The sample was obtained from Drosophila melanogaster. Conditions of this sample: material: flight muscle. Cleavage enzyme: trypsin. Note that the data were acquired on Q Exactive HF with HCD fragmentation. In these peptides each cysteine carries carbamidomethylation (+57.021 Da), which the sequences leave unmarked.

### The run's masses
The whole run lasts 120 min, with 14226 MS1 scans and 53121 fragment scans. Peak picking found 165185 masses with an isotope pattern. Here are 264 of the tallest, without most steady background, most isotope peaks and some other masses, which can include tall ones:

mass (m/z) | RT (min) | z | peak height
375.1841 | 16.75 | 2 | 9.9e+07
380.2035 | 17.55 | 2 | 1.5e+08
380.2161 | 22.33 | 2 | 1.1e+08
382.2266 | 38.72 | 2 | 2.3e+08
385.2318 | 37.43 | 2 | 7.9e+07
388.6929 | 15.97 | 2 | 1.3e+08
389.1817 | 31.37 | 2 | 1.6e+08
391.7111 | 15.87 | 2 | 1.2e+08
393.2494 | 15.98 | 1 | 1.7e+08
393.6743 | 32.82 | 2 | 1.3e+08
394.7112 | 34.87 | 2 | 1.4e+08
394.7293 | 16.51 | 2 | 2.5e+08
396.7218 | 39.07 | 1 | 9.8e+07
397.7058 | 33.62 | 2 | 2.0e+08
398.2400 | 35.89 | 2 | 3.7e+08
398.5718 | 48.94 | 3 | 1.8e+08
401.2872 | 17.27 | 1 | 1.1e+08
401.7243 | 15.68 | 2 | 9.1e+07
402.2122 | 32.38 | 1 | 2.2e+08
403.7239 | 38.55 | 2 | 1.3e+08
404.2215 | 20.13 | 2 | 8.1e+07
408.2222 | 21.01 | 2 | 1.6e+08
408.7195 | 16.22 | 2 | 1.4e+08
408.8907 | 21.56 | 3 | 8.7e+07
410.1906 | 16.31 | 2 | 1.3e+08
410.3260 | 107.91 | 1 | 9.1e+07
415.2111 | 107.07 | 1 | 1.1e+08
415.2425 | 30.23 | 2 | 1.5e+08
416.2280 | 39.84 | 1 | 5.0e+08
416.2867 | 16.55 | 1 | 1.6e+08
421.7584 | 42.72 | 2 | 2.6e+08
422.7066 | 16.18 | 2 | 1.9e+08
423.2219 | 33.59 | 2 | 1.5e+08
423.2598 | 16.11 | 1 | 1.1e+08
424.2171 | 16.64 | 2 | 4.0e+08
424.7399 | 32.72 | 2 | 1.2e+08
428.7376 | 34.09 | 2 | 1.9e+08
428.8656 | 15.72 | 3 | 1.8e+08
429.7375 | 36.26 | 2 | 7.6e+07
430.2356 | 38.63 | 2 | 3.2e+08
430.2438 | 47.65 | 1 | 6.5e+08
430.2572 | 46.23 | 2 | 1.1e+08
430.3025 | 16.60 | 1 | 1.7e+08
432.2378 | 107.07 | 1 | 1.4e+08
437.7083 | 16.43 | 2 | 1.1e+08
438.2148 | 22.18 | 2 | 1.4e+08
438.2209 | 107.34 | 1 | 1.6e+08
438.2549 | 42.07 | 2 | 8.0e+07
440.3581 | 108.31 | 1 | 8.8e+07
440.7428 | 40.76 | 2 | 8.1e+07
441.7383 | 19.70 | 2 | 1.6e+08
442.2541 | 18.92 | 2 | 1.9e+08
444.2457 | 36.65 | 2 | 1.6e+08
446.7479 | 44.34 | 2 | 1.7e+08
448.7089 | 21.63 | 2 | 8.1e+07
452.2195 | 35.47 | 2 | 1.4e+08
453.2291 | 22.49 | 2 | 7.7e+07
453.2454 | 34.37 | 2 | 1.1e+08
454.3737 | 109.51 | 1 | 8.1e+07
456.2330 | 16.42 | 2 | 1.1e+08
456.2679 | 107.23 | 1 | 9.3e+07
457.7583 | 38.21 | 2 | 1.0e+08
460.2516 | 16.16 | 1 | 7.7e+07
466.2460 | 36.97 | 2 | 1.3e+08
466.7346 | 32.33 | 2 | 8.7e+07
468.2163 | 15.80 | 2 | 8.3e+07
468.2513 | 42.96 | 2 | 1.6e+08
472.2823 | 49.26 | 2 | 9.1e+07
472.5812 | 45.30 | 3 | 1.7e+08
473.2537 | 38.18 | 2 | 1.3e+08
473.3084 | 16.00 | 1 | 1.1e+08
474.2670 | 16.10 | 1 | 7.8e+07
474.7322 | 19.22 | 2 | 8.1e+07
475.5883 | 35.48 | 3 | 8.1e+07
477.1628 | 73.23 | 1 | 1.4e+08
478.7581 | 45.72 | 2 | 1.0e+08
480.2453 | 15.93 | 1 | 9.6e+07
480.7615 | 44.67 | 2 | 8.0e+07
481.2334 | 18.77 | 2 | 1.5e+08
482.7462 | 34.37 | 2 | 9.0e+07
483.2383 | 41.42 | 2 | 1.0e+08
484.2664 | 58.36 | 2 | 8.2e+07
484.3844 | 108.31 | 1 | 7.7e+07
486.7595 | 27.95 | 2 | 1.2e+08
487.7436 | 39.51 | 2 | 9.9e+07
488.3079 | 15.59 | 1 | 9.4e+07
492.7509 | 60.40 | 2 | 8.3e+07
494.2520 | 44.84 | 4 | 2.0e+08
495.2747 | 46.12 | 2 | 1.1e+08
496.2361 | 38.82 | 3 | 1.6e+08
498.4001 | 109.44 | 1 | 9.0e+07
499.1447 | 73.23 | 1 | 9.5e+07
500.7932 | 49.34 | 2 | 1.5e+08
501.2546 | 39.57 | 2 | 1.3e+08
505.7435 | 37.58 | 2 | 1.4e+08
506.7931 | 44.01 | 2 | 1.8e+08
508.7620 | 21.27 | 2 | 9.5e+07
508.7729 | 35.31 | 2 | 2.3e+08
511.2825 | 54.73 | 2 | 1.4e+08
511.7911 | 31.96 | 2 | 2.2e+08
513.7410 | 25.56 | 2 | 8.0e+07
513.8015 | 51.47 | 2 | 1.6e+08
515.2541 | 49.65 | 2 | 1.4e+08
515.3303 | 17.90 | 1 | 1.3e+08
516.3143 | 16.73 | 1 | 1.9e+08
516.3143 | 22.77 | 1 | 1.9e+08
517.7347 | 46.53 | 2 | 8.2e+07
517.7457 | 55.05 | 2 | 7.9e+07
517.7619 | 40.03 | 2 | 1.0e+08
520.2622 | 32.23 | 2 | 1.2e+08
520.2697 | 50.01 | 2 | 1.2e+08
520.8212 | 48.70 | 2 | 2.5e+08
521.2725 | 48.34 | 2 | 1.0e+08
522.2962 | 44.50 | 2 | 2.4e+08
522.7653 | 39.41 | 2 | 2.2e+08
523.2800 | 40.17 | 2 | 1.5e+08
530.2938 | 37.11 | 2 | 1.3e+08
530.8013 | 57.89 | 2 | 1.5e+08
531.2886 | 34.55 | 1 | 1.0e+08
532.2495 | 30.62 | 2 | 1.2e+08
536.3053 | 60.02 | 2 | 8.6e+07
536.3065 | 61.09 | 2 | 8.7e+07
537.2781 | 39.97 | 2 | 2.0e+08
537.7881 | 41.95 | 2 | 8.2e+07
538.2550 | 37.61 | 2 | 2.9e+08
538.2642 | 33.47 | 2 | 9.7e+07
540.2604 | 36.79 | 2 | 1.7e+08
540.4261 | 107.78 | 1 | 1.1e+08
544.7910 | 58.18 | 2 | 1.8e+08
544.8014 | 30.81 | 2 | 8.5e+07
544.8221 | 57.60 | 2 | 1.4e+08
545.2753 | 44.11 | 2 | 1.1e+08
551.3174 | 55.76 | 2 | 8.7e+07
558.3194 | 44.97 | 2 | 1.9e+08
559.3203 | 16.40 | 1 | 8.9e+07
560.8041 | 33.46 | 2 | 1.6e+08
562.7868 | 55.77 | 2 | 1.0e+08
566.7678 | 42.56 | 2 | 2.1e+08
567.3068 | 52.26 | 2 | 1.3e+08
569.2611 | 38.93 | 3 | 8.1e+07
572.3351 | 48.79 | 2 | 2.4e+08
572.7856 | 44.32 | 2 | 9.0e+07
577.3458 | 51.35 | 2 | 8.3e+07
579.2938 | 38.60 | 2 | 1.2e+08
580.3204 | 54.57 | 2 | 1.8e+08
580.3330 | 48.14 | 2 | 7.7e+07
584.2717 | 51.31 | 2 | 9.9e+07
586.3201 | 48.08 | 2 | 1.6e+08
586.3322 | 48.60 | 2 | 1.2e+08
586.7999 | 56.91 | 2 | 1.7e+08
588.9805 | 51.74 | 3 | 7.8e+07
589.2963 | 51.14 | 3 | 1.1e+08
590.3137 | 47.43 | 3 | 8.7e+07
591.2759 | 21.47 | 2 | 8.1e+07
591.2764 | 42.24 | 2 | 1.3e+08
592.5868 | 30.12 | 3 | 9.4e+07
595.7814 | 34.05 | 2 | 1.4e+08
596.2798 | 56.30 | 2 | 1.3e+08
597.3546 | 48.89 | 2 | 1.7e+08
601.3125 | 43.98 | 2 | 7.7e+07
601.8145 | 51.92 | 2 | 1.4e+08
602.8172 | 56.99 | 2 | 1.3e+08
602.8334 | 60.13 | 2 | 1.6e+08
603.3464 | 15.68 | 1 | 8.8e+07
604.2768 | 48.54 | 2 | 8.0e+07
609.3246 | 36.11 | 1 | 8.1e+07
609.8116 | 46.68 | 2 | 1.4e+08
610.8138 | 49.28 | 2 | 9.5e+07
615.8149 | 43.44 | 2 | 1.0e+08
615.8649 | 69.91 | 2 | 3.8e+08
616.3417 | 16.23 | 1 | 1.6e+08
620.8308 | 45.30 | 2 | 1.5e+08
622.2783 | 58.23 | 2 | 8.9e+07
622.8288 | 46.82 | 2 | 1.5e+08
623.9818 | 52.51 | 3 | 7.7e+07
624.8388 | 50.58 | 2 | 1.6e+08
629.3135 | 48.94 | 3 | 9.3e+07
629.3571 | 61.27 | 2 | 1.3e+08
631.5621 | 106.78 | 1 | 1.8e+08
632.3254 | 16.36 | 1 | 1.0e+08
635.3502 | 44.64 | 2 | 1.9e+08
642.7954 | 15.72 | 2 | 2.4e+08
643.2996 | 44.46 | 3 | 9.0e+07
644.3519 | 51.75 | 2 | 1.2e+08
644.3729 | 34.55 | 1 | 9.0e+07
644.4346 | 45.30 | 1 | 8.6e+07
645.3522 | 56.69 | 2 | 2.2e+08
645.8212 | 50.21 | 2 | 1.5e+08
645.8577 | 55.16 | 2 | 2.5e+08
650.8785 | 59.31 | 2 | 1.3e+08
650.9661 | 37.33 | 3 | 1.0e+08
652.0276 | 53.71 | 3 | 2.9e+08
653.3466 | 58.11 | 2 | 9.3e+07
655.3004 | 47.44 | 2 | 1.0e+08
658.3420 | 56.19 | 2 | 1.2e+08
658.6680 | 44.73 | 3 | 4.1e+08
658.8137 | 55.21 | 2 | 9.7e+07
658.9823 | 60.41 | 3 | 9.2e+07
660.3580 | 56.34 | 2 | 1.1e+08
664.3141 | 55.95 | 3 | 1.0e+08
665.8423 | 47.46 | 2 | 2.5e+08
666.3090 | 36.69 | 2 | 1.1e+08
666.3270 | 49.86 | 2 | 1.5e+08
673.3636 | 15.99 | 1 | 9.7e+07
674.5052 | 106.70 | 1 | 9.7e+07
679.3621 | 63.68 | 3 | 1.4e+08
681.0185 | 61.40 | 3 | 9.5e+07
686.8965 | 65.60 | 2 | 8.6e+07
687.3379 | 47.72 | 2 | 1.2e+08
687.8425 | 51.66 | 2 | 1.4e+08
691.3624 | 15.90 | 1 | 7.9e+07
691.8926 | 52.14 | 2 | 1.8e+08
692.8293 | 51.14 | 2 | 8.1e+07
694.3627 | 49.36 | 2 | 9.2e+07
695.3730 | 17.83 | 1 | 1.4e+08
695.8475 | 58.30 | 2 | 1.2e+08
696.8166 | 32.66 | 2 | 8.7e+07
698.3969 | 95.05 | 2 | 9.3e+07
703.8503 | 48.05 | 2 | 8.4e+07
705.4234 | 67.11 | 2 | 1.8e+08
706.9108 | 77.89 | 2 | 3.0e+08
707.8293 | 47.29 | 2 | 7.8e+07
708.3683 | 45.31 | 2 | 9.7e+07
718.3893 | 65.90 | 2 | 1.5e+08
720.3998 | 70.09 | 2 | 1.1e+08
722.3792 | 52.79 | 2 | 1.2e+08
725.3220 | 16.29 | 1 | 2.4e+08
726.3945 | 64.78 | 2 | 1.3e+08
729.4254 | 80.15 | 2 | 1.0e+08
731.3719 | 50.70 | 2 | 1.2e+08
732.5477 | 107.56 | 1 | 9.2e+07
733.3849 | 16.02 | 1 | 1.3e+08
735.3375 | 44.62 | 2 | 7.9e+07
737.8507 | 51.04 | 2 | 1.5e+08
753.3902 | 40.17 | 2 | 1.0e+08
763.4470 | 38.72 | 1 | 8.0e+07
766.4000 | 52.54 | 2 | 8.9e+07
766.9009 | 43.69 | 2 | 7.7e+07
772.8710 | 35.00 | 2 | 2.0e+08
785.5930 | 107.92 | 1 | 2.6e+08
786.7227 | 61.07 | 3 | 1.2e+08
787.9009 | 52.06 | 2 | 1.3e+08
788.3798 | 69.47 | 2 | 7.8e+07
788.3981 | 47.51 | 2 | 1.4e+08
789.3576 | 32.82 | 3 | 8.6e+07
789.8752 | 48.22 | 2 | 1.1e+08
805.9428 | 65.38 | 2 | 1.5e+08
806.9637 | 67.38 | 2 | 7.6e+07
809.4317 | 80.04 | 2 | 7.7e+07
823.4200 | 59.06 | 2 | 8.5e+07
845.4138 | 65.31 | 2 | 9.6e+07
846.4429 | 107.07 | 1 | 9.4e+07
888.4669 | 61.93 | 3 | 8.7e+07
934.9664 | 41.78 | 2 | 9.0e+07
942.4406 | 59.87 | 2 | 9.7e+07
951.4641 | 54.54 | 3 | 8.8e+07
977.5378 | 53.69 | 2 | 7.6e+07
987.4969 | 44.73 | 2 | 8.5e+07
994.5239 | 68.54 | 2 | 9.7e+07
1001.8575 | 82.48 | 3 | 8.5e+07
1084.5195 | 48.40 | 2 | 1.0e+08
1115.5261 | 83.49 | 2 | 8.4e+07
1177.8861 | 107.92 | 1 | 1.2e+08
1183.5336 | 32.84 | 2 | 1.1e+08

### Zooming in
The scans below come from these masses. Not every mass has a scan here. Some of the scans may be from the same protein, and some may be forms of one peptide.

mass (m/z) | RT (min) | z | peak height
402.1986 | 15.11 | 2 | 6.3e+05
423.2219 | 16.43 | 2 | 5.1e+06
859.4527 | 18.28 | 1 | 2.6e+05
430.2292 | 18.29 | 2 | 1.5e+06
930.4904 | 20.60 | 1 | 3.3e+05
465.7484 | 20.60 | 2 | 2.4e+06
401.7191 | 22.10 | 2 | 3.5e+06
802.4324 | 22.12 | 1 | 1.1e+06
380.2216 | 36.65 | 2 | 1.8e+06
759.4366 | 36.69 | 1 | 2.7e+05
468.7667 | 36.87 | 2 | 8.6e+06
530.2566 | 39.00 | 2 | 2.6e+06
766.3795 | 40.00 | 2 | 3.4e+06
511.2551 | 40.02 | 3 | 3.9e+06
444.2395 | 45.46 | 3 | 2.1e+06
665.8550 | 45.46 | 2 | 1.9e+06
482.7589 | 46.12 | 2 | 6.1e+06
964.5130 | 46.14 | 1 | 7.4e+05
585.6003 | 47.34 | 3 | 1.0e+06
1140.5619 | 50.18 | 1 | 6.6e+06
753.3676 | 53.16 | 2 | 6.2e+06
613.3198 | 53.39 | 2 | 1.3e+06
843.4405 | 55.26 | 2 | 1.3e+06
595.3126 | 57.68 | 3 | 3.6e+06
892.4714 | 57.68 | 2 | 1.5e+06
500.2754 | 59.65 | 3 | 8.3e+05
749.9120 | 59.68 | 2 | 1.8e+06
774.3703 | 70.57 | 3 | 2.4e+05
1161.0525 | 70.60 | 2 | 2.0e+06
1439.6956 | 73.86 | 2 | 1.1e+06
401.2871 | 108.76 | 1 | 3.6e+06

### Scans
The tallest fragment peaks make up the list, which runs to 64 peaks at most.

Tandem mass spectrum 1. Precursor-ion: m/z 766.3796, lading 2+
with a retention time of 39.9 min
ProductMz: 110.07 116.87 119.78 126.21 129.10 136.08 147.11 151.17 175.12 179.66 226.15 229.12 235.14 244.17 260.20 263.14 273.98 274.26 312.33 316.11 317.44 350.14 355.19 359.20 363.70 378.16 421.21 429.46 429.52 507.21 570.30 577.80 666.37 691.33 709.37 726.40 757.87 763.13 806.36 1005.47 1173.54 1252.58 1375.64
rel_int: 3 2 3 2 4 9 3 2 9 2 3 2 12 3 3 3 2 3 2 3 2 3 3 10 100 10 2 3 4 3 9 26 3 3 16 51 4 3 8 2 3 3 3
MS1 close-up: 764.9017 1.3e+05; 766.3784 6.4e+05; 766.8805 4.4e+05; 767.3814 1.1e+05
Peak assignments: [(363.70, "y6 2+"), (726.40, "y6"), (577.80, "y10 2+"), (709.37, "y6-NH3"), (235.14, "a2"), (359.20, "y3"), (378.16, "b3"), (175.12, "y1"), (136.08, "immonium Y"), (806.36, "b7"), (757.87, "parent-NH3 2+"), (316.11, "internal DAE"), (355.19, "y6-NH3 2+"), (263.14, "b2"), (1252.58, "b11-H2O"), (1173.54, "b10"), (691.33, "b6"), (229.12, "internal LD")]
Top hit: YVDAELDPNRPSR
Assignment confidence: near certain

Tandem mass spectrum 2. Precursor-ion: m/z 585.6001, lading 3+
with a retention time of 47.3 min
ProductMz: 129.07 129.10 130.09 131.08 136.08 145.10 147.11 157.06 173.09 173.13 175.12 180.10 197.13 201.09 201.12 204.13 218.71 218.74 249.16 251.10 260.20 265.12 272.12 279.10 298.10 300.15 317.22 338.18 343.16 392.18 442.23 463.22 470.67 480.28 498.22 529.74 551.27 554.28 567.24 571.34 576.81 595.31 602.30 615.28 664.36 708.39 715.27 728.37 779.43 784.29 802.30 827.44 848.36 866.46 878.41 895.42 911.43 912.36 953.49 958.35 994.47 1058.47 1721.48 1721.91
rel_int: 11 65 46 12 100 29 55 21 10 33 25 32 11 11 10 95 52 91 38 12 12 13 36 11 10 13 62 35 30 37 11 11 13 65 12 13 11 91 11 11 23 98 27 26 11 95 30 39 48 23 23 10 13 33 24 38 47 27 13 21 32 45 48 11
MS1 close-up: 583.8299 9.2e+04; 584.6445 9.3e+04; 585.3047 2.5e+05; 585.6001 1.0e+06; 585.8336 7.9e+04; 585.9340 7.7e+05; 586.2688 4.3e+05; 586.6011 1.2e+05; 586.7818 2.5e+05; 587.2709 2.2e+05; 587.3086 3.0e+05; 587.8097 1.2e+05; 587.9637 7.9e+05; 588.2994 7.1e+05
Peak assignments: [(136.08, "immonium Y"), (595.31, "y5"), (708.39, "y6"), (204.13, "y2"), (129.10, "y1-H2O"), (480.28, "y4"), (317.22, "y3"), (147.11, "y1"), (779.43, "y7"), (130.09, "y1-NH3"), (392.18, "internal LDY"), (338.18, "b3"), (866.46, "y8"), (173.13, "a2"), (715.27, "b6"), (784.29, "b7-H2O"), (802.30, "b7"), (958.35, "b9-H2O"), (953.49, "y9"), (300.15, "internal ALD"), (498.22, "b4"), (251.10, "internal DY-CO"), (279.10, "internal DY"), (463.22, "internal ALDY"), (298.10, "internal HC"), (201.12, "b2")]
Top hit: SLHCCGSSSALDYIGK
Assignment confidence: near certain

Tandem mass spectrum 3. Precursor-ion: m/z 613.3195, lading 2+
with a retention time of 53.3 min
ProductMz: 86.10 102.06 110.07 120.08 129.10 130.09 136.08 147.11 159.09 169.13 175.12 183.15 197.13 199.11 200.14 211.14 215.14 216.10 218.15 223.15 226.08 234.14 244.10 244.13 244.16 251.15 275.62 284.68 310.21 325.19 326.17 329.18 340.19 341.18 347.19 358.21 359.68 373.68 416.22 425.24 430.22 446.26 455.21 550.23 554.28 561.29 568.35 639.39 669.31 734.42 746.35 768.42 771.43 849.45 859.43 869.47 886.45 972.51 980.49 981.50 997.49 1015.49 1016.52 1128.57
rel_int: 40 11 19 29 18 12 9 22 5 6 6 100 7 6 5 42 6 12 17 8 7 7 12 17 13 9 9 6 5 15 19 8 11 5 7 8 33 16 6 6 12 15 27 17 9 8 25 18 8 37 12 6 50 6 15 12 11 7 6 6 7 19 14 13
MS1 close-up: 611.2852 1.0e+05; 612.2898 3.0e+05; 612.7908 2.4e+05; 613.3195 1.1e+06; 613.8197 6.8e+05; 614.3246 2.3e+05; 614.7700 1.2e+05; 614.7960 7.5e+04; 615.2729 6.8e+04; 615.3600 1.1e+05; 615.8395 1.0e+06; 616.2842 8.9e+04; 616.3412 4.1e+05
Peak assignments: [(183.15, "a2"), (771.43, "y7"), (211.14, "b2"), (86.10, "immonium L/I"), (455.21, "b4"), (147.11, "y1"), (1015.49, "y9"), (326.17, "internal DPL"), (129.10, "y1-H2O"), (218.15, "y2"), (446.26, "y4"), (1128.57, "y10"), (130.09, "y1-NH3"), (886.45, "y8"), (340.19, "b3"), (102.06, "immonium E"), (554.28, "internal PLDVE"), (329.18, "y3-H2O"), (561.29, "y5"), (347.19, "y3"), (997.49, "y9-H2O"), (425.24, "internal PLDV"), (200.14, "y2-H2O")]
Top hit: PLEDPLDVEAK
Assignment confidence: near certain

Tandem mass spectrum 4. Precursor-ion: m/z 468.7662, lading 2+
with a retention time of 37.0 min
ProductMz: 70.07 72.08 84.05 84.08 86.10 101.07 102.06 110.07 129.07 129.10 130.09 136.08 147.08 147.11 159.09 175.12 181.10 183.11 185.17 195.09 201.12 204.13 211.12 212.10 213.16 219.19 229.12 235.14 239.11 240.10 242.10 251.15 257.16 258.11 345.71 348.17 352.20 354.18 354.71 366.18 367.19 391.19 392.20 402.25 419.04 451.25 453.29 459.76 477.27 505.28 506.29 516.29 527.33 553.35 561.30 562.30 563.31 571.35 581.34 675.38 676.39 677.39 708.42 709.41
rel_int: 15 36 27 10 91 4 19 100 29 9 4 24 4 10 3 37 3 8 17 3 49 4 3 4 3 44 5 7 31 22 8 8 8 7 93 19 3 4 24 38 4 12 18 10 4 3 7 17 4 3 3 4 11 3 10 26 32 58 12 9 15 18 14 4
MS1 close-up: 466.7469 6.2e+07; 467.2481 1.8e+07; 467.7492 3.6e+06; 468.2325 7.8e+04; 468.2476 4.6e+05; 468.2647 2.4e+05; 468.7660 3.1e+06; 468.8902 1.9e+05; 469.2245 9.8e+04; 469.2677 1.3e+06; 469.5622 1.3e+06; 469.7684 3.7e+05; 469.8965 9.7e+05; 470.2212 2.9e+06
Peak assignments: [(110.07, "immonium H"), (345.71, "y6-H2O 2+"), (86.10, "immonium L/I"), (571.35, "y5"), (201.12, "a2"), (366.18, "b3"), (175.12, "y1"), (72.08, "immonium V"), (239.11, "internal HT"), (354.71, "y6 2+"), (348.17, "b3-H2O"), (459.76, "parent-H2O 2+"), (70.07, "immonium P"), (708.42, "y6"), (402.25, "y7-H2O 2+"), (251.15, "internal LH"), (257.16, "y2-NH3"), (453.29, "y4-NH3"), (229.12, "b2"), (553.35, "y5-H2O"), (352.20, "internal LHT"), (211.12, "internal HT-CO")]
Top hit: DLHTPVVR
Assignment confidence: likely

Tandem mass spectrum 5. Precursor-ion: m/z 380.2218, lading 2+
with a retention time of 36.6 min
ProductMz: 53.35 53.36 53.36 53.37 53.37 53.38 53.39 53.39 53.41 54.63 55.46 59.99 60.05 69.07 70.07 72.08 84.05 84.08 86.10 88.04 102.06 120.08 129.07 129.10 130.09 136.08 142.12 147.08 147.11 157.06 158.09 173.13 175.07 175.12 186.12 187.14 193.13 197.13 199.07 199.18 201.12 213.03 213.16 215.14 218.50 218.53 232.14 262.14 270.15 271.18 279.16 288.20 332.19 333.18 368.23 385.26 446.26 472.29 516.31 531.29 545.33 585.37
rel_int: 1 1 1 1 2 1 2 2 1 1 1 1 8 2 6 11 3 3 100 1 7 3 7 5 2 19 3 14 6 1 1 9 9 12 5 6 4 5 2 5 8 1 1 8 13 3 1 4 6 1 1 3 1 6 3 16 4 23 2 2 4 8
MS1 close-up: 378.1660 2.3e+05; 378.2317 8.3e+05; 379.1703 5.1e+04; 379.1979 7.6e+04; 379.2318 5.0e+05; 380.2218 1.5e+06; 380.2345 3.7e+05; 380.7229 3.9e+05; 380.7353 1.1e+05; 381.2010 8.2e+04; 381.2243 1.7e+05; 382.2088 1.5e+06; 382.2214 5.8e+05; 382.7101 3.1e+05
Peak assignments: [(86.10, "immonium L/I"), (472.29, "y4"), (385.26, "y3"), (147.08, "a2"), (175.12, "y1"), (173.13, "internal SL-CO"), (175.07, "b2"), (201.12, "internal SL"), (585.37, "y5"), (60.05, "a1"), (70.07, "immonium P"), (270.15, "b3-H2O"), (288.20, "y2"), (368.23, "y3-NH3"), (271.18, "y2-NH3"), (158.09, "y1-NH3"), (157.06, "b2-H2O")]
Top hit: SSLSPLR
Assignment confidence: near certain

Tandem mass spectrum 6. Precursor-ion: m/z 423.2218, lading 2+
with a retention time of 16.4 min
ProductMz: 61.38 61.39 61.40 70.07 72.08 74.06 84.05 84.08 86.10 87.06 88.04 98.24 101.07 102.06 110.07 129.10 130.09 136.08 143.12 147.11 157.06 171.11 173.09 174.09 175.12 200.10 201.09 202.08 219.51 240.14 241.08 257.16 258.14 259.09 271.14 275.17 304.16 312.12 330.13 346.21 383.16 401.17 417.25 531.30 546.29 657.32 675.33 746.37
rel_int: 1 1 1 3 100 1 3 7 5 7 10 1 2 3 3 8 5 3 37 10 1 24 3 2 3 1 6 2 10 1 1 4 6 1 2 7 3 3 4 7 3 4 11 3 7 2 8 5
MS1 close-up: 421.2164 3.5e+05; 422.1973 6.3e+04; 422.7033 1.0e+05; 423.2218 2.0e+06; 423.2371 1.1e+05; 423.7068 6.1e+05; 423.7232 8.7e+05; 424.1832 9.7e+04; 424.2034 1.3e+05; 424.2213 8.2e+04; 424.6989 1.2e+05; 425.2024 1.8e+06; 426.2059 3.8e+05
Peak assignments: [(72.08, "immonium V"), (143.12, "a2"), (171.11, "b2"), (417.25, "y4"), (147.11, "y1"), (129.10, "y1-H2O"), (675.33, "y6"), (275.17, "y2"), (546.29, "y5"), (84.08, "immonium K-NH3"), (346.21, "y3"), (258.14, "y2-NH3"), (201.09, "internal AE"), (746.37, "y7"), (130.09, "y1-NH3"), (330.13, "internal AEE"), (257.16, "y2-H2O"), (401.17, "internal AEEA"), (102.06, "immonium E"), (312.12, "internal AEE-H2O"), (84.05, "immonium E-H2O"), (173.09, "internal AE-CO"), (101.07, "immonium Q"), (271.14, "internal AAQ"), (657.32, "y6-H2O"), (259.09, "internal EE"), (200.10, "internal AQ"), (241.08, "internal EE-H2O")]
Top hit: VAEEAAQK
Assignment confidence: near certain

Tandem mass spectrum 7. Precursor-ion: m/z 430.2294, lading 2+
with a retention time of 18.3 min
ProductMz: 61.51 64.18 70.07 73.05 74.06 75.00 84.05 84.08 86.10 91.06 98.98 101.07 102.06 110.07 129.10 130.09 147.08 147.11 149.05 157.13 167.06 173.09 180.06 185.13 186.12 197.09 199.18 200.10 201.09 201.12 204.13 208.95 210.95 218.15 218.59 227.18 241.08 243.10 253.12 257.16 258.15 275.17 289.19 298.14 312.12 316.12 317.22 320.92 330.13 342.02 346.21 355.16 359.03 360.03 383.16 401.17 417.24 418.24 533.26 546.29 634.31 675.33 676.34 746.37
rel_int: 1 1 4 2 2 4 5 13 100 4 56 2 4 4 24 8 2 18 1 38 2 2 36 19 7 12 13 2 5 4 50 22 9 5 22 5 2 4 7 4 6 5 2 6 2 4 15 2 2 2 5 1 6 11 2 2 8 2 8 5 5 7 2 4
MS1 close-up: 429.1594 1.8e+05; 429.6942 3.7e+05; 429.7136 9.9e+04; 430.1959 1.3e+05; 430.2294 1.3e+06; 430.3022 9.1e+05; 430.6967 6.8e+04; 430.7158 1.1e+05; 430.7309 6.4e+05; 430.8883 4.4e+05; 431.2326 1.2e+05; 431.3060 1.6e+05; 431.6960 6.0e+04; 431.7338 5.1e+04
Peak assignments: [(86.10, "immonium L/I"), (157.13, "a2"), (129.10, "y1-H2O"), (185.13, "b2"), (147.11, "y1"), (84.08, "immonium K-NH3"), (417.24, "y4"), (130.09, "y1-NH3"), (675.33, "y6"), (258.15, "y2-NH3"), (546.29, "y5"), (346.21, "y3"), (275.17, "y2"), (84.05, "immonium E-H2O"), (102.06, "immonium E"), (746.37, "y7"), (257.16, "y2-H2O"), (101.07, "immonium Q"), (312.12, "internal AEE-H2O"), (330.13, "internal AEE"), (401.17, "internal AEEA")]
Top hit: LAEEAAQK
Assignment confidence: near certain

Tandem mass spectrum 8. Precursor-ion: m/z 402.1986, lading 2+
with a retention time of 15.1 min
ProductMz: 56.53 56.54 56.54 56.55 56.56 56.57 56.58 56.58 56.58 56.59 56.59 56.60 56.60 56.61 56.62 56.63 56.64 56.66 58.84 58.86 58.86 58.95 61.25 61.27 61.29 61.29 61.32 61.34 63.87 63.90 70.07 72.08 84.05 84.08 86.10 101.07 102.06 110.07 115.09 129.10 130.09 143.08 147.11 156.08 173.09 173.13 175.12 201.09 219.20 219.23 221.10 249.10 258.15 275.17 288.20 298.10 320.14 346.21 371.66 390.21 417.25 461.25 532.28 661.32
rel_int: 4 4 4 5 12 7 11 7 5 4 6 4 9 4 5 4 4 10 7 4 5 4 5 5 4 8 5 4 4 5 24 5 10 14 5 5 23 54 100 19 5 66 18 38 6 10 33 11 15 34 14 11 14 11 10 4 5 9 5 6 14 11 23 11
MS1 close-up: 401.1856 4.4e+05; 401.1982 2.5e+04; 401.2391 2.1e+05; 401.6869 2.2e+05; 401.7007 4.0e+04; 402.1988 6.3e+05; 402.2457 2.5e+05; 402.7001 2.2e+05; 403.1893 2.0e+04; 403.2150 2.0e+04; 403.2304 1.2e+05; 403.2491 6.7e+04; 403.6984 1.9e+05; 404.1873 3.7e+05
Peak assignments: [(115.09, "a2"), (143.08, "b2"), (532.28, "y5"), (102.06, "immonium E"), (129.10, "y1-H2O"), (147.11, "y1"), (417.25, "y4"), (258.15, "y2-NH3"), (84.08, "immonium K-NH3"), (661.32, "y6"), (275.17, "y2"), (84.05, "immonium E-H2O"), (346.21, "y3"), (130.09, "y1-NH3"), (101.07, "immonium Q")]
Top hit: AAEDAAQK
Assignment confidence: near certain

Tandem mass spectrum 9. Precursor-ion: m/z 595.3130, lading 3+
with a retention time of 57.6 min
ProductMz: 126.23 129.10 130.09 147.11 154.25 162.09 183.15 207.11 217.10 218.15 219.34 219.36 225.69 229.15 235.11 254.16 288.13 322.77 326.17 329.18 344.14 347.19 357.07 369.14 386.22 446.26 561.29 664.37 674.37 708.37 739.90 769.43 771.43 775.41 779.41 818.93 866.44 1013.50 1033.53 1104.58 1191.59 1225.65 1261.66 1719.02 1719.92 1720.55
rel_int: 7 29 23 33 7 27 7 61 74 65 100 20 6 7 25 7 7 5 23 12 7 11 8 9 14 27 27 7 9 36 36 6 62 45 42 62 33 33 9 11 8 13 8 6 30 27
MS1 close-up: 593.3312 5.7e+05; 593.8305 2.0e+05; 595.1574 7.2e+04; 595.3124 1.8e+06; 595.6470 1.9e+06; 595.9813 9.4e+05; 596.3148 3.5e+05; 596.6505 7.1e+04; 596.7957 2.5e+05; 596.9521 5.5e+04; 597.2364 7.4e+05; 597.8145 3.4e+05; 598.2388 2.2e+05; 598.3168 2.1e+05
Relative to scan 3, the neutral mass is about 558.29 Da heavier. Recurring here: scan 3's y1, y2, y3, y4, y5 and y7. Shifted by that mass: that scan's b2 to 769.43 (b7 here), b4 to 1013.50 (b9 here).
Peak assignments: [(217.10, "b2-H2O"), (218.15, "y2"), (771.43, "y7"), (818.93, "y15 2+"), (207.11, "a2"), (775.41, "y14 2+"), (739.90, "y13 2+"), (708.37, "internal PRPLED"), (147.11, "y1"), (1013.50, "b9"), (129.10, "y1-H2O"), (446.26, "y4"), (561.29, "y5"), (235.11, "b2"), (130.09, "y1-NH3"), (326.17, "internal DPL"), (386.22, "y7 2+"), (1225.65, "y11"), (329.18, "y3-H2O"), (347.19, "y3"), (674.37, "y6"), (288.13, "b3-H2O"), (254.16, "internal PR"), (344.14, "internal DVE"), (769.43, "b7")]
Top hit: FSAPRPLEDPLDVEAK
Assignment confidence: near certain

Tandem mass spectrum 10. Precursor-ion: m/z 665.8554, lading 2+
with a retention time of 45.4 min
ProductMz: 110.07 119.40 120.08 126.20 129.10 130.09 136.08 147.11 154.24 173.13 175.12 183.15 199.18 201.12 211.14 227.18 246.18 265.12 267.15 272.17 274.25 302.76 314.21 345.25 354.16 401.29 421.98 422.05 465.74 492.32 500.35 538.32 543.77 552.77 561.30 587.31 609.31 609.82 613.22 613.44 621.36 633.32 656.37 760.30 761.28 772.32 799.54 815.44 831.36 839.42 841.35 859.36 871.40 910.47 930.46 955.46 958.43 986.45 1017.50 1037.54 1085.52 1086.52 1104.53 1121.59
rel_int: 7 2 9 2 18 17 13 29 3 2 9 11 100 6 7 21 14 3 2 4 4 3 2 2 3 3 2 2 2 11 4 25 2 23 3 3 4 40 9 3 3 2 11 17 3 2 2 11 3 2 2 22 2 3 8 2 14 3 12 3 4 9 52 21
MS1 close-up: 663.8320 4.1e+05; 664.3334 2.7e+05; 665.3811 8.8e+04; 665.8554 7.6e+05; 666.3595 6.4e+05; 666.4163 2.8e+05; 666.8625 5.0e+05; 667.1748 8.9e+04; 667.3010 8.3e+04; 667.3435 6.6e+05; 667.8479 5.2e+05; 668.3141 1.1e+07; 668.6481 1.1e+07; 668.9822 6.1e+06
Peak assignments: [(199.18, "a2"), (1104.53, "y10"), (147.11, "y1"), (552.77, "y10 2+"), (227.18, "b2"), (129.10, "y1-H2O"), (130.09, "y1-NH3"), (246.18, "y2"), (1017.50, "y9"), (492.32, "y4"), (815.44, "y7"), (1086.52, "y10-H2O"), (120.08, "immonium F"), (930.46, "y8"), (110.07, "immonium H"), (201.12, "internal IS"), (609.31, "y11 2+"), (1085.52, "b10"), (621.36, "y5"), (986.45, "b9"), (314.21, "b3"), (345.25, "y3"), (173.13, "internal IS-CO"), (543.77, "y10-H2O 2+"), (465.74, "y8 2+")]
Top hit: LISSDGHEFVVK
Assignment confidence: near certain

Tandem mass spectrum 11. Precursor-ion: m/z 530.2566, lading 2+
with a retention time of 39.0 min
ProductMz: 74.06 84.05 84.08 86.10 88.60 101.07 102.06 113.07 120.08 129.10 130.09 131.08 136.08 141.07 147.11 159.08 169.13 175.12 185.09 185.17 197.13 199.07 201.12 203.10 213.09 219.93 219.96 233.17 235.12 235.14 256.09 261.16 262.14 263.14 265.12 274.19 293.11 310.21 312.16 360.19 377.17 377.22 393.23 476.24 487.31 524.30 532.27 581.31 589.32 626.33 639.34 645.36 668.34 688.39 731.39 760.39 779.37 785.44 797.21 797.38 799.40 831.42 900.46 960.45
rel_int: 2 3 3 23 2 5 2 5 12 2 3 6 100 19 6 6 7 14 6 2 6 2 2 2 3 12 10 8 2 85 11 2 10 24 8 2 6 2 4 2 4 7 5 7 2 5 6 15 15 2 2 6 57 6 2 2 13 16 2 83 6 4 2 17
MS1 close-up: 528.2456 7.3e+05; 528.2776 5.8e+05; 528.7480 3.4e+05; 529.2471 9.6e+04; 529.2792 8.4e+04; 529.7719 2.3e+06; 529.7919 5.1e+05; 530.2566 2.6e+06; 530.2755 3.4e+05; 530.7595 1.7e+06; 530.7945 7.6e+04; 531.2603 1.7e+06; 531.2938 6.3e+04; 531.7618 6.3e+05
Peak assignments: [(136.08, "immonium Y"), (235.14, "a2"), (797.38, "y7"), (668.34, "y6"), (263.14, "b2"), (960.45, "y8"), (581.31, "y5"), (175.12, "y1"), (779.37, "y7-H2O"), (120.08, "immonium F"), (265.12, "internal YE-CO"), (377.22, "y3"), (185.09, "internal TT-H2O"), (293.11, "internal YE"), (84.05, "immonium E-H2O"), (360.19, "y3-NH3"), (203.10, "internal TT"), (74.06, "immonium T"), (102.06, "immonium E")]
Top hit: VYESGFTTR
Assignment confidence: very likely

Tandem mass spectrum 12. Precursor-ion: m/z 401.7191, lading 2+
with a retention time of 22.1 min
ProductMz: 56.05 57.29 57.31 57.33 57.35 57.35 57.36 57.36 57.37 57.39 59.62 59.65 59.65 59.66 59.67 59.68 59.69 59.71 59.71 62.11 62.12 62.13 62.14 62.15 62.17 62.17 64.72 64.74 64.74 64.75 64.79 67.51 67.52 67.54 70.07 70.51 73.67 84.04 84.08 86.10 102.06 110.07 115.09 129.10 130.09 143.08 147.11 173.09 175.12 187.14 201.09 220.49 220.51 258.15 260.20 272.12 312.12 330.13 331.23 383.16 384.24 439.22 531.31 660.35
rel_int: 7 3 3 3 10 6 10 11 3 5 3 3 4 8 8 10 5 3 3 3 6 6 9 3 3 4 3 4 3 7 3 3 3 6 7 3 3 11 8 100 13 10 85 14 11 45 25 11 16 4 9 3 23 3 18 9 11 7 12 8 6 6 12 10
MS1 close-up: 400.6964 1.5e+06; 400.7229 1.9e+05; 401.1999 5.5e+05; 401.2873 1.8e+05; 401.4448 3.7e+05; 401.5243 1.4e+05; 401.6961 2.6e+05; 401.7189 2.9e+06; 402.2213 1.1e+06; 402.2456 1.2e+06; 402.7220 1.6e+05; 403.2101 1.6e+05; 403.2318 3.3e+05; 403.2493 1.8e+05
Peak assignments: [(86.10, "immonium L/I"), (115.09, "a2"), (143.08, "b2"), (147.11, "y1"), (260.20, "y2"), (129.10, "y1-H2O"), (102.06, "immonium E"), (531.31, "y5"), (331.23, "y3"), (173.09, "internal AE-CO"), (312.12, "internal AEE-H2O"), (130.09, "y1-NH3"), (84.04, "immonium E-H2O"), (660.35, "y6"), (201.09, "internal AE"), (272.12, "b3"), (383.16, "b4-H2O"), (84.08, "immonium K-NH3"), (330.13, "internal AEE")]
Top hit: AAEEAALK
Assignment confidence: near certain

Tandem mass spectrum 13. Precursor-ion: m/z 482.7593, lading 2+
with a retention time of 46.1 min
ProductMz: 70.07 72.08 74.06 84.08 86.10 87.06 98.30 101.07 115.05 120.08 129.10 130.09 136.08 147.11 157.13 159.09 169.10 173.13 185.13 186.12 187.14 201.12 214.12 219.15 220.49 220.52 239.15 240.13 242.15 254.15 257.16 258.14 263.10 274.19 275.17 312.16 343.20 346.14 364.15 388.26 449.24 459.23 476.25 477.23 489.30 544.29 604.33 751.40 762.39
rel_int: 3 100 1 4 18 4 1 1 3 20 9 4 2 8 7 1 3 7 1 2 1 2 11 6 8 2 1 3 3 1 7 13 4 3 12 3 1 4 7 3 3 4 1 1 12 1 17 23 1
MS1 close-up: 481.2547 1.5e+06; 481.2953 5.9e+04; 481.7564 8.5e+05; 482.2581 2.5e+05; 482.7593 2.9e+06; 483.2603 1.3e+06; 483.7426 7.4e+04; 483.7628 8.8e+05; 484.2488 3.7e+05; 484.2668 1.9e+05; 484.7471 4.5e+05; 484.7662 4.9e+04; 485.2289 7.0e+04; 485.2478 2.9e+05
Peak assignments: [(72.08, "immonium V"), (751.40, "y6"), (120.08, "immonium F"), (86.10, "immonium L/I"), (604.33, "y5"), (258.14, "y2-NH3"), (275.17, "y2"), (489.30, "y4"), (214.12, "b3"), (129.10, "y1-H2O"), (147.11, "y1"), (257.16, "y2-H2O"), (364.15, "internal FDT"), (130.09, "y1-NH3"), (84.08, "immonium K-NH3"), (87.06, "a2"), (263.10, "internal FD"), (346.14, "internal FDT-H2O"), (388.26, "y3"), (242.15, "internal IQ"), (115.05, "b2"), (186.12, "a3"), (101.07, "immonium Q"), (74.06, "immonium T"), (477.23, "internal FDTI"), (343.20, "internal TIQ")]
Top hit: GGVFDTIQK
Assignment confidence: near certain

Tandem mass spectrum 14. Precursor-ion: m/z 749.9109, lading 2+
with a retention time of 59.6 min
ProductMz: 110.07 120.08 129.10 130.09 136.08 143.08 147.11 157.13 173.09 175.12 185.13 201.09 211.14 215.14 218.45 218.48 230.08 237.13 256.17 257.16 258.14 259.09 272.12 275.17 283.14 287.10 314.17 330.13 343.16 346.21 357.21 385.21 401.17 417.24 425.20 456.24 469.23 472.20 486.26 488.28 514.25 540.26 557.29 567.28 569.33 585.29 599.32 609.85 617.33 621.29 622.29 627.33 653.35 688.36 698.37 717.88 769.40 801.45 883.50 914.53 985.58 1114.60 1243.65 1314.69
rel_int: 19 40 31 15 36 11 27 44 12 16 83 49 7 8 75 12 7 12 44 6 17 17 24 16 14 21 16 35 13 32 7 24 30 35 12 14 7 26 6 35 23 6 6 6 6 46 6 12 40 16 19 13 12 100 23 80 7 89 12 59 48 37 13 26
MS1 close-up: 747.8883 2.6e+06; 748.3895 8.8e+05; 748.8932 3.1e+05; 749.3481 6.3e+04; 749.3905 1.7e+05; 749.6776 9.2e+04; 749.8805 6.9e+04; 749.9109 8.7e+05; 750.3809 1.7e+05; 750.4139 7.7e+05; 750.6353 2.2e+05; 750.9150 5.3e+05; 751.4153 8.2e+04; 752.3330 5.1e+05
Peak assignments: [(688.36, "y7"), (801.45, "y8"), (185.13, "b2"), (914.53, "y9"), (201.09, "internal AE"), (985.58, "y10"), (585.29, "b6"), (157.13, "a2"), (256.17, "b3"), (617.33, "y6"), (1114.60, "y11"), (488.28, "y5"), (330.13, "internal AEE"), (417.24, "y4"), (346.21, "y3"), (129.10, "y1-H2O"), (401.17, "internal AAEE"), (147.11, "y1"), (1314.69, "y13"), (385.21, "b4"), (272.12, "internal AAE"), (698.37, "b7"), (514.25, "b5"), (259.09, "internal EE"), (258.14, "y2-NH3"), (275.17, "y2"), (314.17, "internal EAL"), (130.09, "y1-NH3"), (1243.65, "y12"), (343.16, "internal AEAA"), (173.09, "internal AE-CO"), (143.08, "internal AA"), (357.21, "a4"), (557.29, "a6"), (486.26, "a5"), (567.28, "b6-H2O")]
Top hit: IAAEEALLAEAAAQK
Assignment confidence: near certain

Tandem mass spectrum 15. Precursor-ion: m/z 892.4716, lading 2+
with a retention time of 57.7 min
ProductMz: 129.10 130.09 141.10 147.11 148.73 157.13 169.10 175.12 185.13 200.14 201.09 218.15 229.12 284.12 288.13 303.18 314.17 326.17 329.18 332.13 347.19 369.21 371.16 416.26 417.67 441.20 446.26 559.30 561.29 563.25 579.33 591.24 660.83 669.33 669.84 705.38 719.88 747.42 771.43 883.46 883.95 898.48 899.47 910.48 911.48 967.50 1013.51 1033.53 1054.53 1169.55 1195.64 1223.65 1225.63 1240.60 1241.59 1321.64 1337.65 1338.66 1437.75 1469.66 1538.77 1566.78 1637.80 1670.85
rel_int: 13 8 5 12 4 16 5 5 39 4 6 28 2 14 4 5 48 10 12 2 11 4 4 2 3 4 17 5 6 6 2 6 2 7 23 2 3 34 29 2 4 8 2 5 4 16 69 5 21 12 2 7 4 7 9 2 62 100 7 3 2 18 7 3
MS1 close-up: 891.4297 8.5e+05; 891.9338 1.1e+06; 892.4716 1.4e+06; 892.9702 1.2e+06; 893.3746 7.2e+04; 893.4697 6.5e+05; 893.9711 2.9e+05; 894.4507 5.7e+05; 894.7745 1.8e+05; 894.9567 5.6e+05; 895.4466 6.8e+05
Same neutral mass as scan 9, at another charge and at about the same time. The peaks in common include scan 9's b9, y1, y2, y3, y4, y5, y7 and y11.
Peak assignments: [(1338.66, "b12"), (1013.51, "b9"), (771.43, "y7"), (218.15, "y2"), (669.84, "b12 2+"), (1566.78, "b14"), (446.26, "y4"), (129.10, "y1-H2O"), (147.11, "y1"), (329.18, "y3-H2O"), (347.19, "y3"), (326.17, "internal DPL"), (130.09, "y1-NH3"), (898.48, "b8"), (1223.65, "b11"), (201.09, "internal EA"), (561.29, "y5"), (169.10, "internal AP"), (141.10, "internal AP-CO"), (559.30, "b5"), (200.14, "y2-H2O"), (883.95, "parent-NH3 2+"), (1225.63, "y11"), (441.20, "internal DPLD"), (288.13, "b3-H2O"), (1321.64, "b12-NH3"), (883.46, "parent-H2O 2+"), (660.83, "b12-H2O 2+"), (229.12, "internal LD")]
Top hit: FSAPRPLEDPLDVEAK
Assignment confidence: very likely
Probably co-isolated: LAEMPADSGYPAYLGAR, 2+, precursor 891.43. Ions: y1 175.12, b2 185.13, y3 303.18, b3 314.17, y4 416.26, y5 579.33, y7 747.42, y8 910.48, y9 967.50, y10 1054.53, y11 1169.55, y12 1240.60, y13 1337.65

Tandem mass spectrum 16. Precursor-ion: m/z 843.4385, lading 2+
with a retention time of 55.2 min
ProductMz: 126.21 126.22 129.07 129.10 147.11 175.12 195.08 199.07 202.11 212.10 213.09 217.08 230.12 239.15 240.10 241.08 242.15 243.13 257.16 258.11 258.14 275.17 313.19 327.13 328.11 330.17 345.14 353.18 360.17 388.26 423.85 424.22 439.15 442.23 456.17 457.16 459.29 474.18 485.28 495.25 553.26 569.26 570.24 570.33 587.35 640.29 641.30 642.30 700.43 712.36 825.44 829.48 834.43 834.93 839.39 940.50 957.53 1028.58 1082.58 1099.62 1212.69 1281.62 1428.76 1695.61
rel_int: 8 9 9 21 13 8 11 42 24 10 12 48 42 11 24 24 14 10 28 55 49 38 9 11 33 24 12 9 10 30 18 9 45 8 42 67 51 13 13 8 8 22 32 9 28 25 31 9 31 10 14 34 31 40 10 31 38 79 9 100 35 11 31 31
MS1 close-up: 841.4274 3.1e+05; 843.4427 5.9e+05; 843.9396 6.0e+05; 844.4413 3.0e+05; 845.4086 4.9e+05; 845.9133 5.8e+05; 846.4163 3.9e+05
Peak assignments: [(1099.62, "y10"), (1028.58, "y9"), (457.16, "b4-NH3"), (258.11, "b2"), (459.29, "y4"), (258.14, "y2-NH3"), (217.08, "internal ES"), (230.12, "a2"), (199.07, "internal ES-H2O"), (456.17, "b4-H2O"), (834.93, "parent-NH3 2+"), (275.17, "y2"), (957.53, "y8"), (1212.69, "y11"), (829.48, "y7"), (328.11, "b3-NH3"), (570.24, "b5-NH3"), (1428.76, "y13"), (700.43, "y6"), (940.50, "y8-NH3"), (834.43, "parent-H2O 2+"), (388.26, "y3"), (257.16, "y2-H2O"), (587.35, "y5"), (640.29, "b6-H2O"), (241.08, "b2-NH3"), (240.10, "b2-H2O"), (330.17, "internal SEL"), (569.26, "b5-H2O"), (129.10, "y1-H2O"), (242.15, "internal LQ"), (474.18, "b4"), (147.11, "y1"), (345.14, "b3"), (327.13, "b3-H2O"), (243.13, "internal EL"), (839.39, "b8-H2O"), (1082.58, "y10-NH3"), (570.33, "y5-NH3"), (313.19, "internal LQA"), (442.23, "internal AQEL")]
Top hit: QESELAAQELQAIQK
Assignment confidence: near certain

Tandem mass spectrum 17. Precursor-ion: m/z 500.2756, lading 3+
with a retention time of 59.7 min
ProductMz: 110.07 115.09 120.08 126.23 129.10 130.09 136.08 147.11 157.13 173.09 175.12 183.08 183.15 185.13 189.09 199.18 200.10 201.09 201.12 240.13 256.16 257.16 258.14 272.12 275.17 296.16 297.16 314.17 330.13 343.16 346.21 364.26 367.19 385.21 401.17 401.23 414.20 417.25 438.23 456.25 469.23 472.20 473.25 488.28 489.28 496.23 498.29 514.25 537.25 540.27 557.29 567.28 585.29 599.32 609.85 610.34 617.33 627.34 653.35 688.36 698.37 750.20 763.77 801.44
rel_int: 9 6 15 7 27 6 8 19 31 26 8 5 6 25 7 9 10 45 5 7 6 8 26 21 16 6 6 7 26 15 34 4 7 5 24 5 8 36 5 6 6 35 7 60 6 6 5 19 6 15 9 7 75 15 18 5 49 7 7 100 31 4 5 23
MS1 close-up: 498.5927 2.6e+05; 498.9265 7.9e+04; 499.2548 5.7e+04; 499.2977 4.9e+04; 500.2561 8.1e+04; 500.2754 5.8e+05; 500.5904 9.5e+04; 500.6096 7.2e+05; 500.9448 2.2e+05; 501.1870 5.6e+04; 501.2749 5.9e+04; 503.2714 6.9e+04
Same neutral mass as scan 14, in a different charge state and at about the same time. The peaks in common include that scan's y1, y2, y3, y4, y5, y6, y7 and y8.
Peak assignments: [(688.36, "y7"), (585.29, "b6"), (488.28, "y5"), (617.33, "y6"), (201.09, "internal AE"), (417.25, "y4"), (346.21, "y3"), (698.37, "b7"), (157.13, "a2"), (129.10, "y1-H2O"), (173.09, "internal AE-CO"), (258.14, "y2-NH3"), (330.13, "internal AEE"), (185.13, "b2"), (401.17, "internal AAEE"), (801.44, "y8"), (272.12, "internal AAE"), (514.25, "b5"), (147.11, "y1"), (275.17, "y2"), (599.32, "y6-H2O"), (343.16, "internal AEAA"), (200.10, "internal AQ"), (557.29, "a6"), (257.16, "y2-H2O"), (314.17, "internal EAL"), (567.28, "b6-H2O"), (367.19, "b4-H2O"), (130.09, "y1-NH3"), (256.16, "b3"), (296.16, "internal EAL-H2O"), (385.21, "b4"), (183.08, "internal AE-H2O"), (401.23, "y8 2+")]
Top hit: IAAEEALLAEAAAQK
Assignment confidence: near certain

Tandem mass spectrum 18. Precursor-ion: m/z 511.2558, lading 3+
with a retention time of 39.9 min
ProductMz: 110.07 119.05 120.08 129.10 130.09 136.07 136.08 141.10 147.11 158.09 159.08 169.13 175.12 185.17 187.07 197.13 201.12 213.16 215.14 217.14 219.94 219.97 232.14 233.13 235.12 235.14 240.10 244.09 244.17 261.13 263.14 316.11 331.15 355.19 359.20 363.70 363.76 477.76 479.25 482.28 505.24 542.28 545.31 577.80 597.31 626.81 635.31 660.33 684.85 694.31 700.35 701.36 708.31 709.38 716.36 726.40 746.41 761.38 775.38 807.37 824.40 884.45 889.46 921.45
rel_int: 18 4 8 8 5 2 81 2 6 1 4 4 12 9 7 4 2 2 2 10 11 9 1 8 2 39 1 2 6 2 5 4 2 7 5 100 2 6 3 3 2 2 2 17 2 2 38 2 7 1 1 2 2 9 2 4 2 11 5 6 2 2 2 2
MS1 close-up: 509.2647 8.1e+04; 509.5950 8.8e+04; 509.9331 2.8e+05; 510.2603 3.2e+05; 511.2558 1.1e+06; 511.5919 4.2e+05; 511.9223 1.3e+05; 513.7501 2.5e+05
The same neutral mass as scan 1, in a different charge state and at about the same time. The peaks in common include scan 1's b2, y1, y3, y6, y6 2+ and y10 2+.
Peak assignments: [(363.70, "y6 2+"), (136.08, "immonium Y"), (235.14, "a2"), (635.31, "y11 2+"), (577.80, "y10 2+"), (175.12, "y1"), (684.85, "y12 2+"), (187.07, "internal DA"), (355.19, "y6-NH3 2+"), (477.76, "y8 2+"), (359.20, "y3"), (263.14, "b2"), (159.08, "internal DA-CO"), (726.40, "y6"), (316.11, "internal DAE"), (542.28, "y9 2+"), (626.81, "b11-H2O 2+"), (824.40, "y7-NH3"), (158.09, "y1-NH3")]
Top hit: YVDAELDPNRPSR
Assignment confidence: near certain

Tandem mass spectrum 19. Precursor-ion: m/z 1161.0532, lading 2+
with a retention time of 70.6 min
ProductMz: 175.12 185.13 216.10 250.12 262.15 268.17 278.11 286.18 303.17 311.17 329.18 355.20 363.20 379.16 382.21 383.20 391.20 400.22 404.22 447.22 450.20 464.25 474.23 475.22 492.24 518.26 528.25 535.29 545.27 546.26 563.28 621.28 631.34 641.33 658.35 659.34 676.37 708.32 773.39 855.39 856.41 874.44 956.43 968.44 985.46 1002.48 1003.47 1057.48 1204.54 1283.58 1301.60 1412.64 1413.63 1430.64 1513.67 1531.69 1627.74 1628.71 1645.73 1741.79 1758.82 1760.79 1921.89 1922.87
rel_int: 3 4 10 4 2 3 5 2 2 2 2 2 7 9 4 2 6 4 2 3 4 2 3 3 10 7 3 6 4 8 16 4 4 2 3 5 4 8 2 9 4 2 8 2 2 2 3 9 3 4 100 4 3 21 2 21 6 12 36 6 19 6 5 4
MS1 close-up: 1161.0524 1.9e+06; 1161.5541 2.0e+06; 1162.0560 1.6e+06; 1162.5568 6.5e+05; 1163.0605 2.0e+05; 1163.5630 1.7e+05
Peak assignments: [(1301.60, "y11"), (1645.73, "y14"), (1531.69, "y13"), (1430.64, "y12"), (1758.82, "y15"), (563.28, "b5"), (1628.71, "y14-NH3"), (492.24, "y4"), (216.10, "internal TN"), (1057.48, "y9"), (379.16, "internal TNY"), (855.39, "y7"), (708.32, "y6"), (956.43, "y8"), (546.26, "b5-NH3"), (363.20, "y3"), (1627.74, "y14-H2O"), (1741.79, "y15-NH3"), (391.20, "internal NYL"), (535.29, "a5"), (659.34, "b6-NH3"), (278.11, "internal NY"), (1921.89, "y16"), (382.21, "b4-H2O"), (185.13, "b2"), (1412.64, "y12-H2O"), (545.27, "b5-H2O"), (676.37, "b6"), (250.12, "internal NY-CO"), (621.28, "y5"), (400.22, "b4"), (1283.58, "y11-H2O"), (268.17, "b3-H2O"), (1003.47, "b9-NH3"), (658.35, "b6-H2O"), (474.23, "y4-H2O"), (175.12, "y1"), (447.22, "internal PFTT"), (1413.63, "y12-NH3"), (475.22, "internal TEPF"), (311.17, "internal LTN-H2O"), (286.18, "b3"), (262.15, "y2"), (874.44, "b8-NH3"), (383.20, "b4-NH3"), (1513.67, "y13-H2O"), (1002.48, "b9-H2O"), (329.18, "internal LTN"), (773.39, "b7-NH3")]
Top hit: ALTNYLNTEPFTTFSEETSR
Assignment confidence: near certain

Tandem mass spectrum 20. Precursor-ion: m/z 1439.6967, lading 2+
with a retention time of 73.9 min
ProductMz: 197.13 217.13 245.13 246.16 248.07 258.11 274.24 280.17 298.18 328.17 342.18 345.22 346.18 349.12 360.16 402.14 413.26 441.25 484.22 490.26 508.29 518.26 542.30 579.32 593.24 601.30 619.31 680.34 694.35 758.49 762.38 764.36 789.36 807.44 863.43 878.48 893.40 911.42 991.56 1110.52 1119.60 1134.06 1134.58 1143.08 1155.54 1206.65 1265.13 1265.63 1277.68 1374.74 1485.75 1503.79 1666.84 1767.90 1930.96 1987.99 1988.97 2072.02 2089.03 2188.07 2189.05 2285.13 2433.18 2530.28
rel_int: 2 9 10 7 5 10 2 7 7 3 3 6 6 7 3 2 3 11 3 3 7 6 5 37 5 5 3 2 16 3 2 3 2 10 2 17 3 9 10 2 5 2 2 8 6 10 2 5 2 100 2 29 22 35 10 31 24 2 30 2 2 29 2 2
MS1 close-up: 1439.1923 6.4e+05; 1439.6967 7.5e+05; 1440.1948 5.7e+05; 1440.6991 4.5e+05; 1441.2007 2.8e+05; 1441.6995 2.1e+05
Peak assignments: [(1374.74, "y13"), (579.32, "y5"), (1767.90, "y16"), (1987.99, "y18"), (2089.03, "y19"), (2285.13, "y21"), (1503.79, "y14"), (1666.84, "y15"), (878.48, "y8"), (694.35, "y6"), (441.25, "internal PFPV"), (1930.96, "y17"), (991.56, "y9"), (245.13, "internal PF"), (807.44, "y7"), (1206.65, "y11"), (217.13, "internal PF-CO"), (1143.08, "y21 2+"), (298.18, "internal PVT"), (280.17, "internal PVT-H2O"), (349.12, "b3"), (508.29, "y4"), (246.16, "y2"), (345.22, "y3"), (518.26, "internal PVTGY"), (346.18, "internal TPF"), (1119.60, "y10"), (542.30, "internal PFPVT"), (593.24, "b5"), (1265.63, "y23 2+ M+1"), (248.07, "b2"), (342.18, "internal PFP"), (619.31, "internal PVTGYT"), (328.17, "internal TPF-H2O"), (789.36, "b7"), (1277.68, "y12"), (2072.02, "y19-NH3"), (2188.07, "y20"), (1134.06, "y21-H2O 2+"), (1485.75, "y14-H2O"), (1134.58, "y21-NH3 2+"), (197.13, "internal PV"), (1265.13, "y23 2+")]
Top hit: SCTPFPVTGYTYEPASQLALDAYVAR at M+1
Assignment confidence: near certain

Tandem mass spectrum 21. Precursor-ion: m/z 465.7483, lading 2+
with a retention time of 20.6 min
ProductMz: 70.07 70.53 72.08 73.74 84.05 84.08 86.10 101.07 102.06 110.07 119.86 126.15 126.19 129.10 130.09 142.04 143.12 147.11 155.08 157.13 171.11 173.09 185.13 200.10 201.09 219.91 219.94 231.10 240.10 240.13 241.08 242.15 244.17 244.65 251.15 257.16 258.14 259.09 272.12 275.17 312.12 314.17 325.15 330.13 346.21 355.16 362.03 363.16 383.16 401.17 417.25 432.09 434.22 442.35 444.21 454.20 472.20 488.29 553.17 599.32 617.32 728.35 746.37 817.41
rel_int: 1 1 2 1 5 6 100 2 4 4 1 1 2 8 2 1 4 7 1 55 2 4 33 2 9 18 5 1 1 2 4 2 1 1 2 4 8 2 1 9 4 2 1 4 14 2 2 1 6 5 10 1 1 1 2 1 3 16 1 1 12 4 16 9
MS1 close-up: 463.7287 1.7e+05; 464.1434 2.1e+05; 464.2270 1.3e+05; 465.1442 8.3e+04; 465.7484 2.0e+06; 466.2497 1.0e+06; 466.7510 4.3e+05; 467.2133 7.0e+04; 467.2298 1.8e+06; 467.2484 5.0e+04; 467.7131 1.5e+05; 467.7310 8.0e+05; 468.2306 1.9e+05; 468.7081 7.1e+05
Peak assignments: [(86.10, "immonium L/I"), (157.13, "a2"), (185.13, "b2"), (488.29, "y5"), (746.37, "y7"), (346.21, "y3"), (617.32, "y6"), (417.25, "y4"), (817.41, "y8"), (201.09, "internal AE"), (275.17, "y2"), (258.14, "y2-NH3"), (129.10, "y1-H2O"), (147.11, "y1"), (84.08, "immonium K-NH3"), (84.05, "immonium E-H2O"), (401.17, "internal AEEA"), (330.13, "internal AEE"), (312.12, "internal AEE-H2O"), (257.16, "y2-H2O"), (102.06, "immonium E"), (173.09, "internal AE-CO"), (728.35, "y7-H2O"), (241.08, "internal EE-H2O"), (101.07, "immonium Q"), (130.09, "y1-NH3"), (259.09, "internal EE"), (200.10, "internal AQ"), (314.17, "b3"), (599.32, "y6-H2O"), (231.10, "internal EE-CO"), (272.12, "internal EAA"), (244.65, "y5 2+")]
Top hit: LAEEAAAQK
Assignment confidence: near certain

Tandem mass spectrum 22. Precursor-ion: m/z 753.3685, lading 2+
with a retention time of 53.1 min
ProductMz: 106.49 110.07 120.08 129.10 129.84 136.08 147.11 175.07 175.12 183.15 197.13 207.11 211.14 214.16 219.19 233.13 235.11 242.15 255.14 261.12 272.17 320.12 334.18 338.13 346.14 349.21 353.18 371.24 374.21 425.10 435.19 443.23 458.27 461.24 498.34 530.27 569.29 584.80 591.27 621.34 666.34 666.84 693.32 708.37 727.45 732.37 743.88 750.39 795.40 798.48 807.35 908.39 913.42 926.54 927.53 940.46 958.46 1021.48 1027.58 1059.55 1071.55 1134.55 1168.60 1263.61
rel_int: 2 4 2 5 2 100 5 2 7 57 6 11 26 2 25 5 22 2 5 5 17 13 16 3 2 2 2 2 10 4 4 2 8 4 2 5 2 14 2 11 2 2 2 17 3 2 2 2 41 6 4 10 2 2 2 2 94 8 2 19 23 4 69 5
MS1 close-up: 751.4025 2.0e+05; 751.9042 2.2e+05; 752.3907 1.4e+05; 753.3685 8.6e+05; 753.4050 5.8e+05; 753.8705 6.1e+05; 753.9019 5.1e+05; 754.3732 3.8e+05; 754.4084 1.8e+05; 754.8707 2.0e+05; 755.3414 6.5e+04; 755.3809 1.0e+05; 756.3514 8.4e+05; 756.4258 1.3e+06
Peak assignments: [(136.08, "immonium Y"), (958.46, "y8"), (1168.60, "y10"), (183.15, "internal PI-CO"), (795.40, "y7"), (211.14, "internal PI"), (1071.55, "y9"), (272.17, "y2"), (708.37, "y6"), (584.80, "y10 2+"), (320.12, "b3-H2O"), (621.34, "y5"), (374.21, "internal YPI"), (458.27, "y4"), (175.12, "y1"), (197.13, "internal VP"), (255.14, "y2-NH3"), (261.12, "internal YP"), (233.13, "internal YP-CO"), (461.24, "internal SYPI"), (435.19, "b4"), (338.13, "b3"), (666.84, "y11 2+ M+1"), (371.24, "y3"), (693.32, "b6-H2O"), (175.07, "b2"), (940.46, "y8-H2O"), (666.34, "y11 2+")]
Top hit: SSYPIYSSYSVPR
Assignment confidence: near certain

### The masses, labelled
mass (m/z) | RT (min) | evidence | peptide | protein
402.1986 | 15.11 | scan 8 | AAEDAAQK | CG45076
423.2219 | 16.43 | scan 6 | VAEEAAQK | CG45076
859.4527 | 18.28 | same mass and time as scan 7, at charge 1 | LAEEAAQK | CG45076
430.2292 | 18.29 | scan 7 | LAEEAAQK | CG45076
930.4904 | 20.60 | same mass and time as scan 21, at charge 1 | LAEEAAAQK | CG45076
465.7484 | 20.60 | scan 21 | LAEEAAAQK | CG45076
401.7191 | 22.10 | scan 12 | AAEEAALK | CG45076
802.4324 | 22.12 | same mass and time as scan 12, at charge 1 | AAEEAALK | CG45076
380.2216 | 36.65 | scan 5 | SSLSPLR | CG45076
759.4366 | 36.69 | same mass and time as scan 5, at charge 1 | SSLSPLR | CG45076
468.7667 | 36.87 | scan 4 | DLHTPVVR (uncertain) | CG45076, if the peptide is right
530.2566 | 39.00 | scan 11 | VYESGFTTR | CG45076 (or a close relative)
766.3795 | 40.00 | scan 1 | YVDAELDPNRPSR | CG45076
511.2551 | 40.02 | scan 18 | YVDAELDPNRPSR | CG45076
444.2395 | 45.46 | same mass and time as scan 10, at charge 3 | LISSDGHEFVVK | EloC
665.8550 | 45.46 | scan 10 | LISSDGHEFVVK | EloC
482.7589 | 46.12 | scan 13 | GGVFDTIQK | Tsp42Ee
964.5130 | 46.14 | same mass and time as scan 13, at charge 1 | GGVFDTIQK | Tsp42Ee
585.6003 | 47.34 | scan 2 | SLHCCGSSSALDYIGK | Tsp42Ee
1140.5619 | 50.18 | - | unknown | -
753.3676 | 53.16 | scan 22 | SSYPIYSSYSVPR | CG45076
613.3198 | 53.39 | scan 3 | PLEDPLDVEAK | CG45076
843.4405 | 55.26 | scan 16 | QESELAAQELQAIQK | CG45076
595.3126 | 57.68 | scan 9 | FSAPRPLEDPLDVEAK | CG45076
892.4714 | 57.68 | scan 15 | FSAPRPLEDPLDVEAK | CG45076
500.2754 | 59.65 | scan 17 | IAAEEALLAEAAAQK | CG45076
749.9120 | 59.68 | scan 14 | IAAEEALLAEAAAQK | CG45076
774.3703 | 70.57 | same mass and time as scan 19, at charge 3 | ALTNYLNTEPFTTFSEETSR | CG45076
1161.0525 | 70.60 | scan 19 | ALTNYLNTEPFTTFSEETSR | CG45076
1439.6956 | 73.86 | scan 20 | SCTPFPVTGYTYEPASQLALDAYVAR at M+1 | CG45076
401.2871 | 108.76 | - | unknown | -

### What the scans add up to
- Scans 1, 3, 5, 6, 7, 8, 9, 11, 12, 14, 15, 16, 17, 18, 19, 20, 21 and 22: 15 peptides of Uncharacterized protein CG45076 (CG45076, C0HK92). These scans cover residues 2-10, 38-50, 150-156, 187-206, 228-253, 278-290, 292-307, 378-392, 402-409, 416-432, 456-463, 470-477 and 550-564 of its 619 residues. 1 of the peptides could also come from a close relative. Scan 4 may belong here too.
- Scans 2 and 13: 2 peptides of Tetraspanin (Tsp42Ee, Q8SY17). These scans cover residues 132-156 of its 228 residues.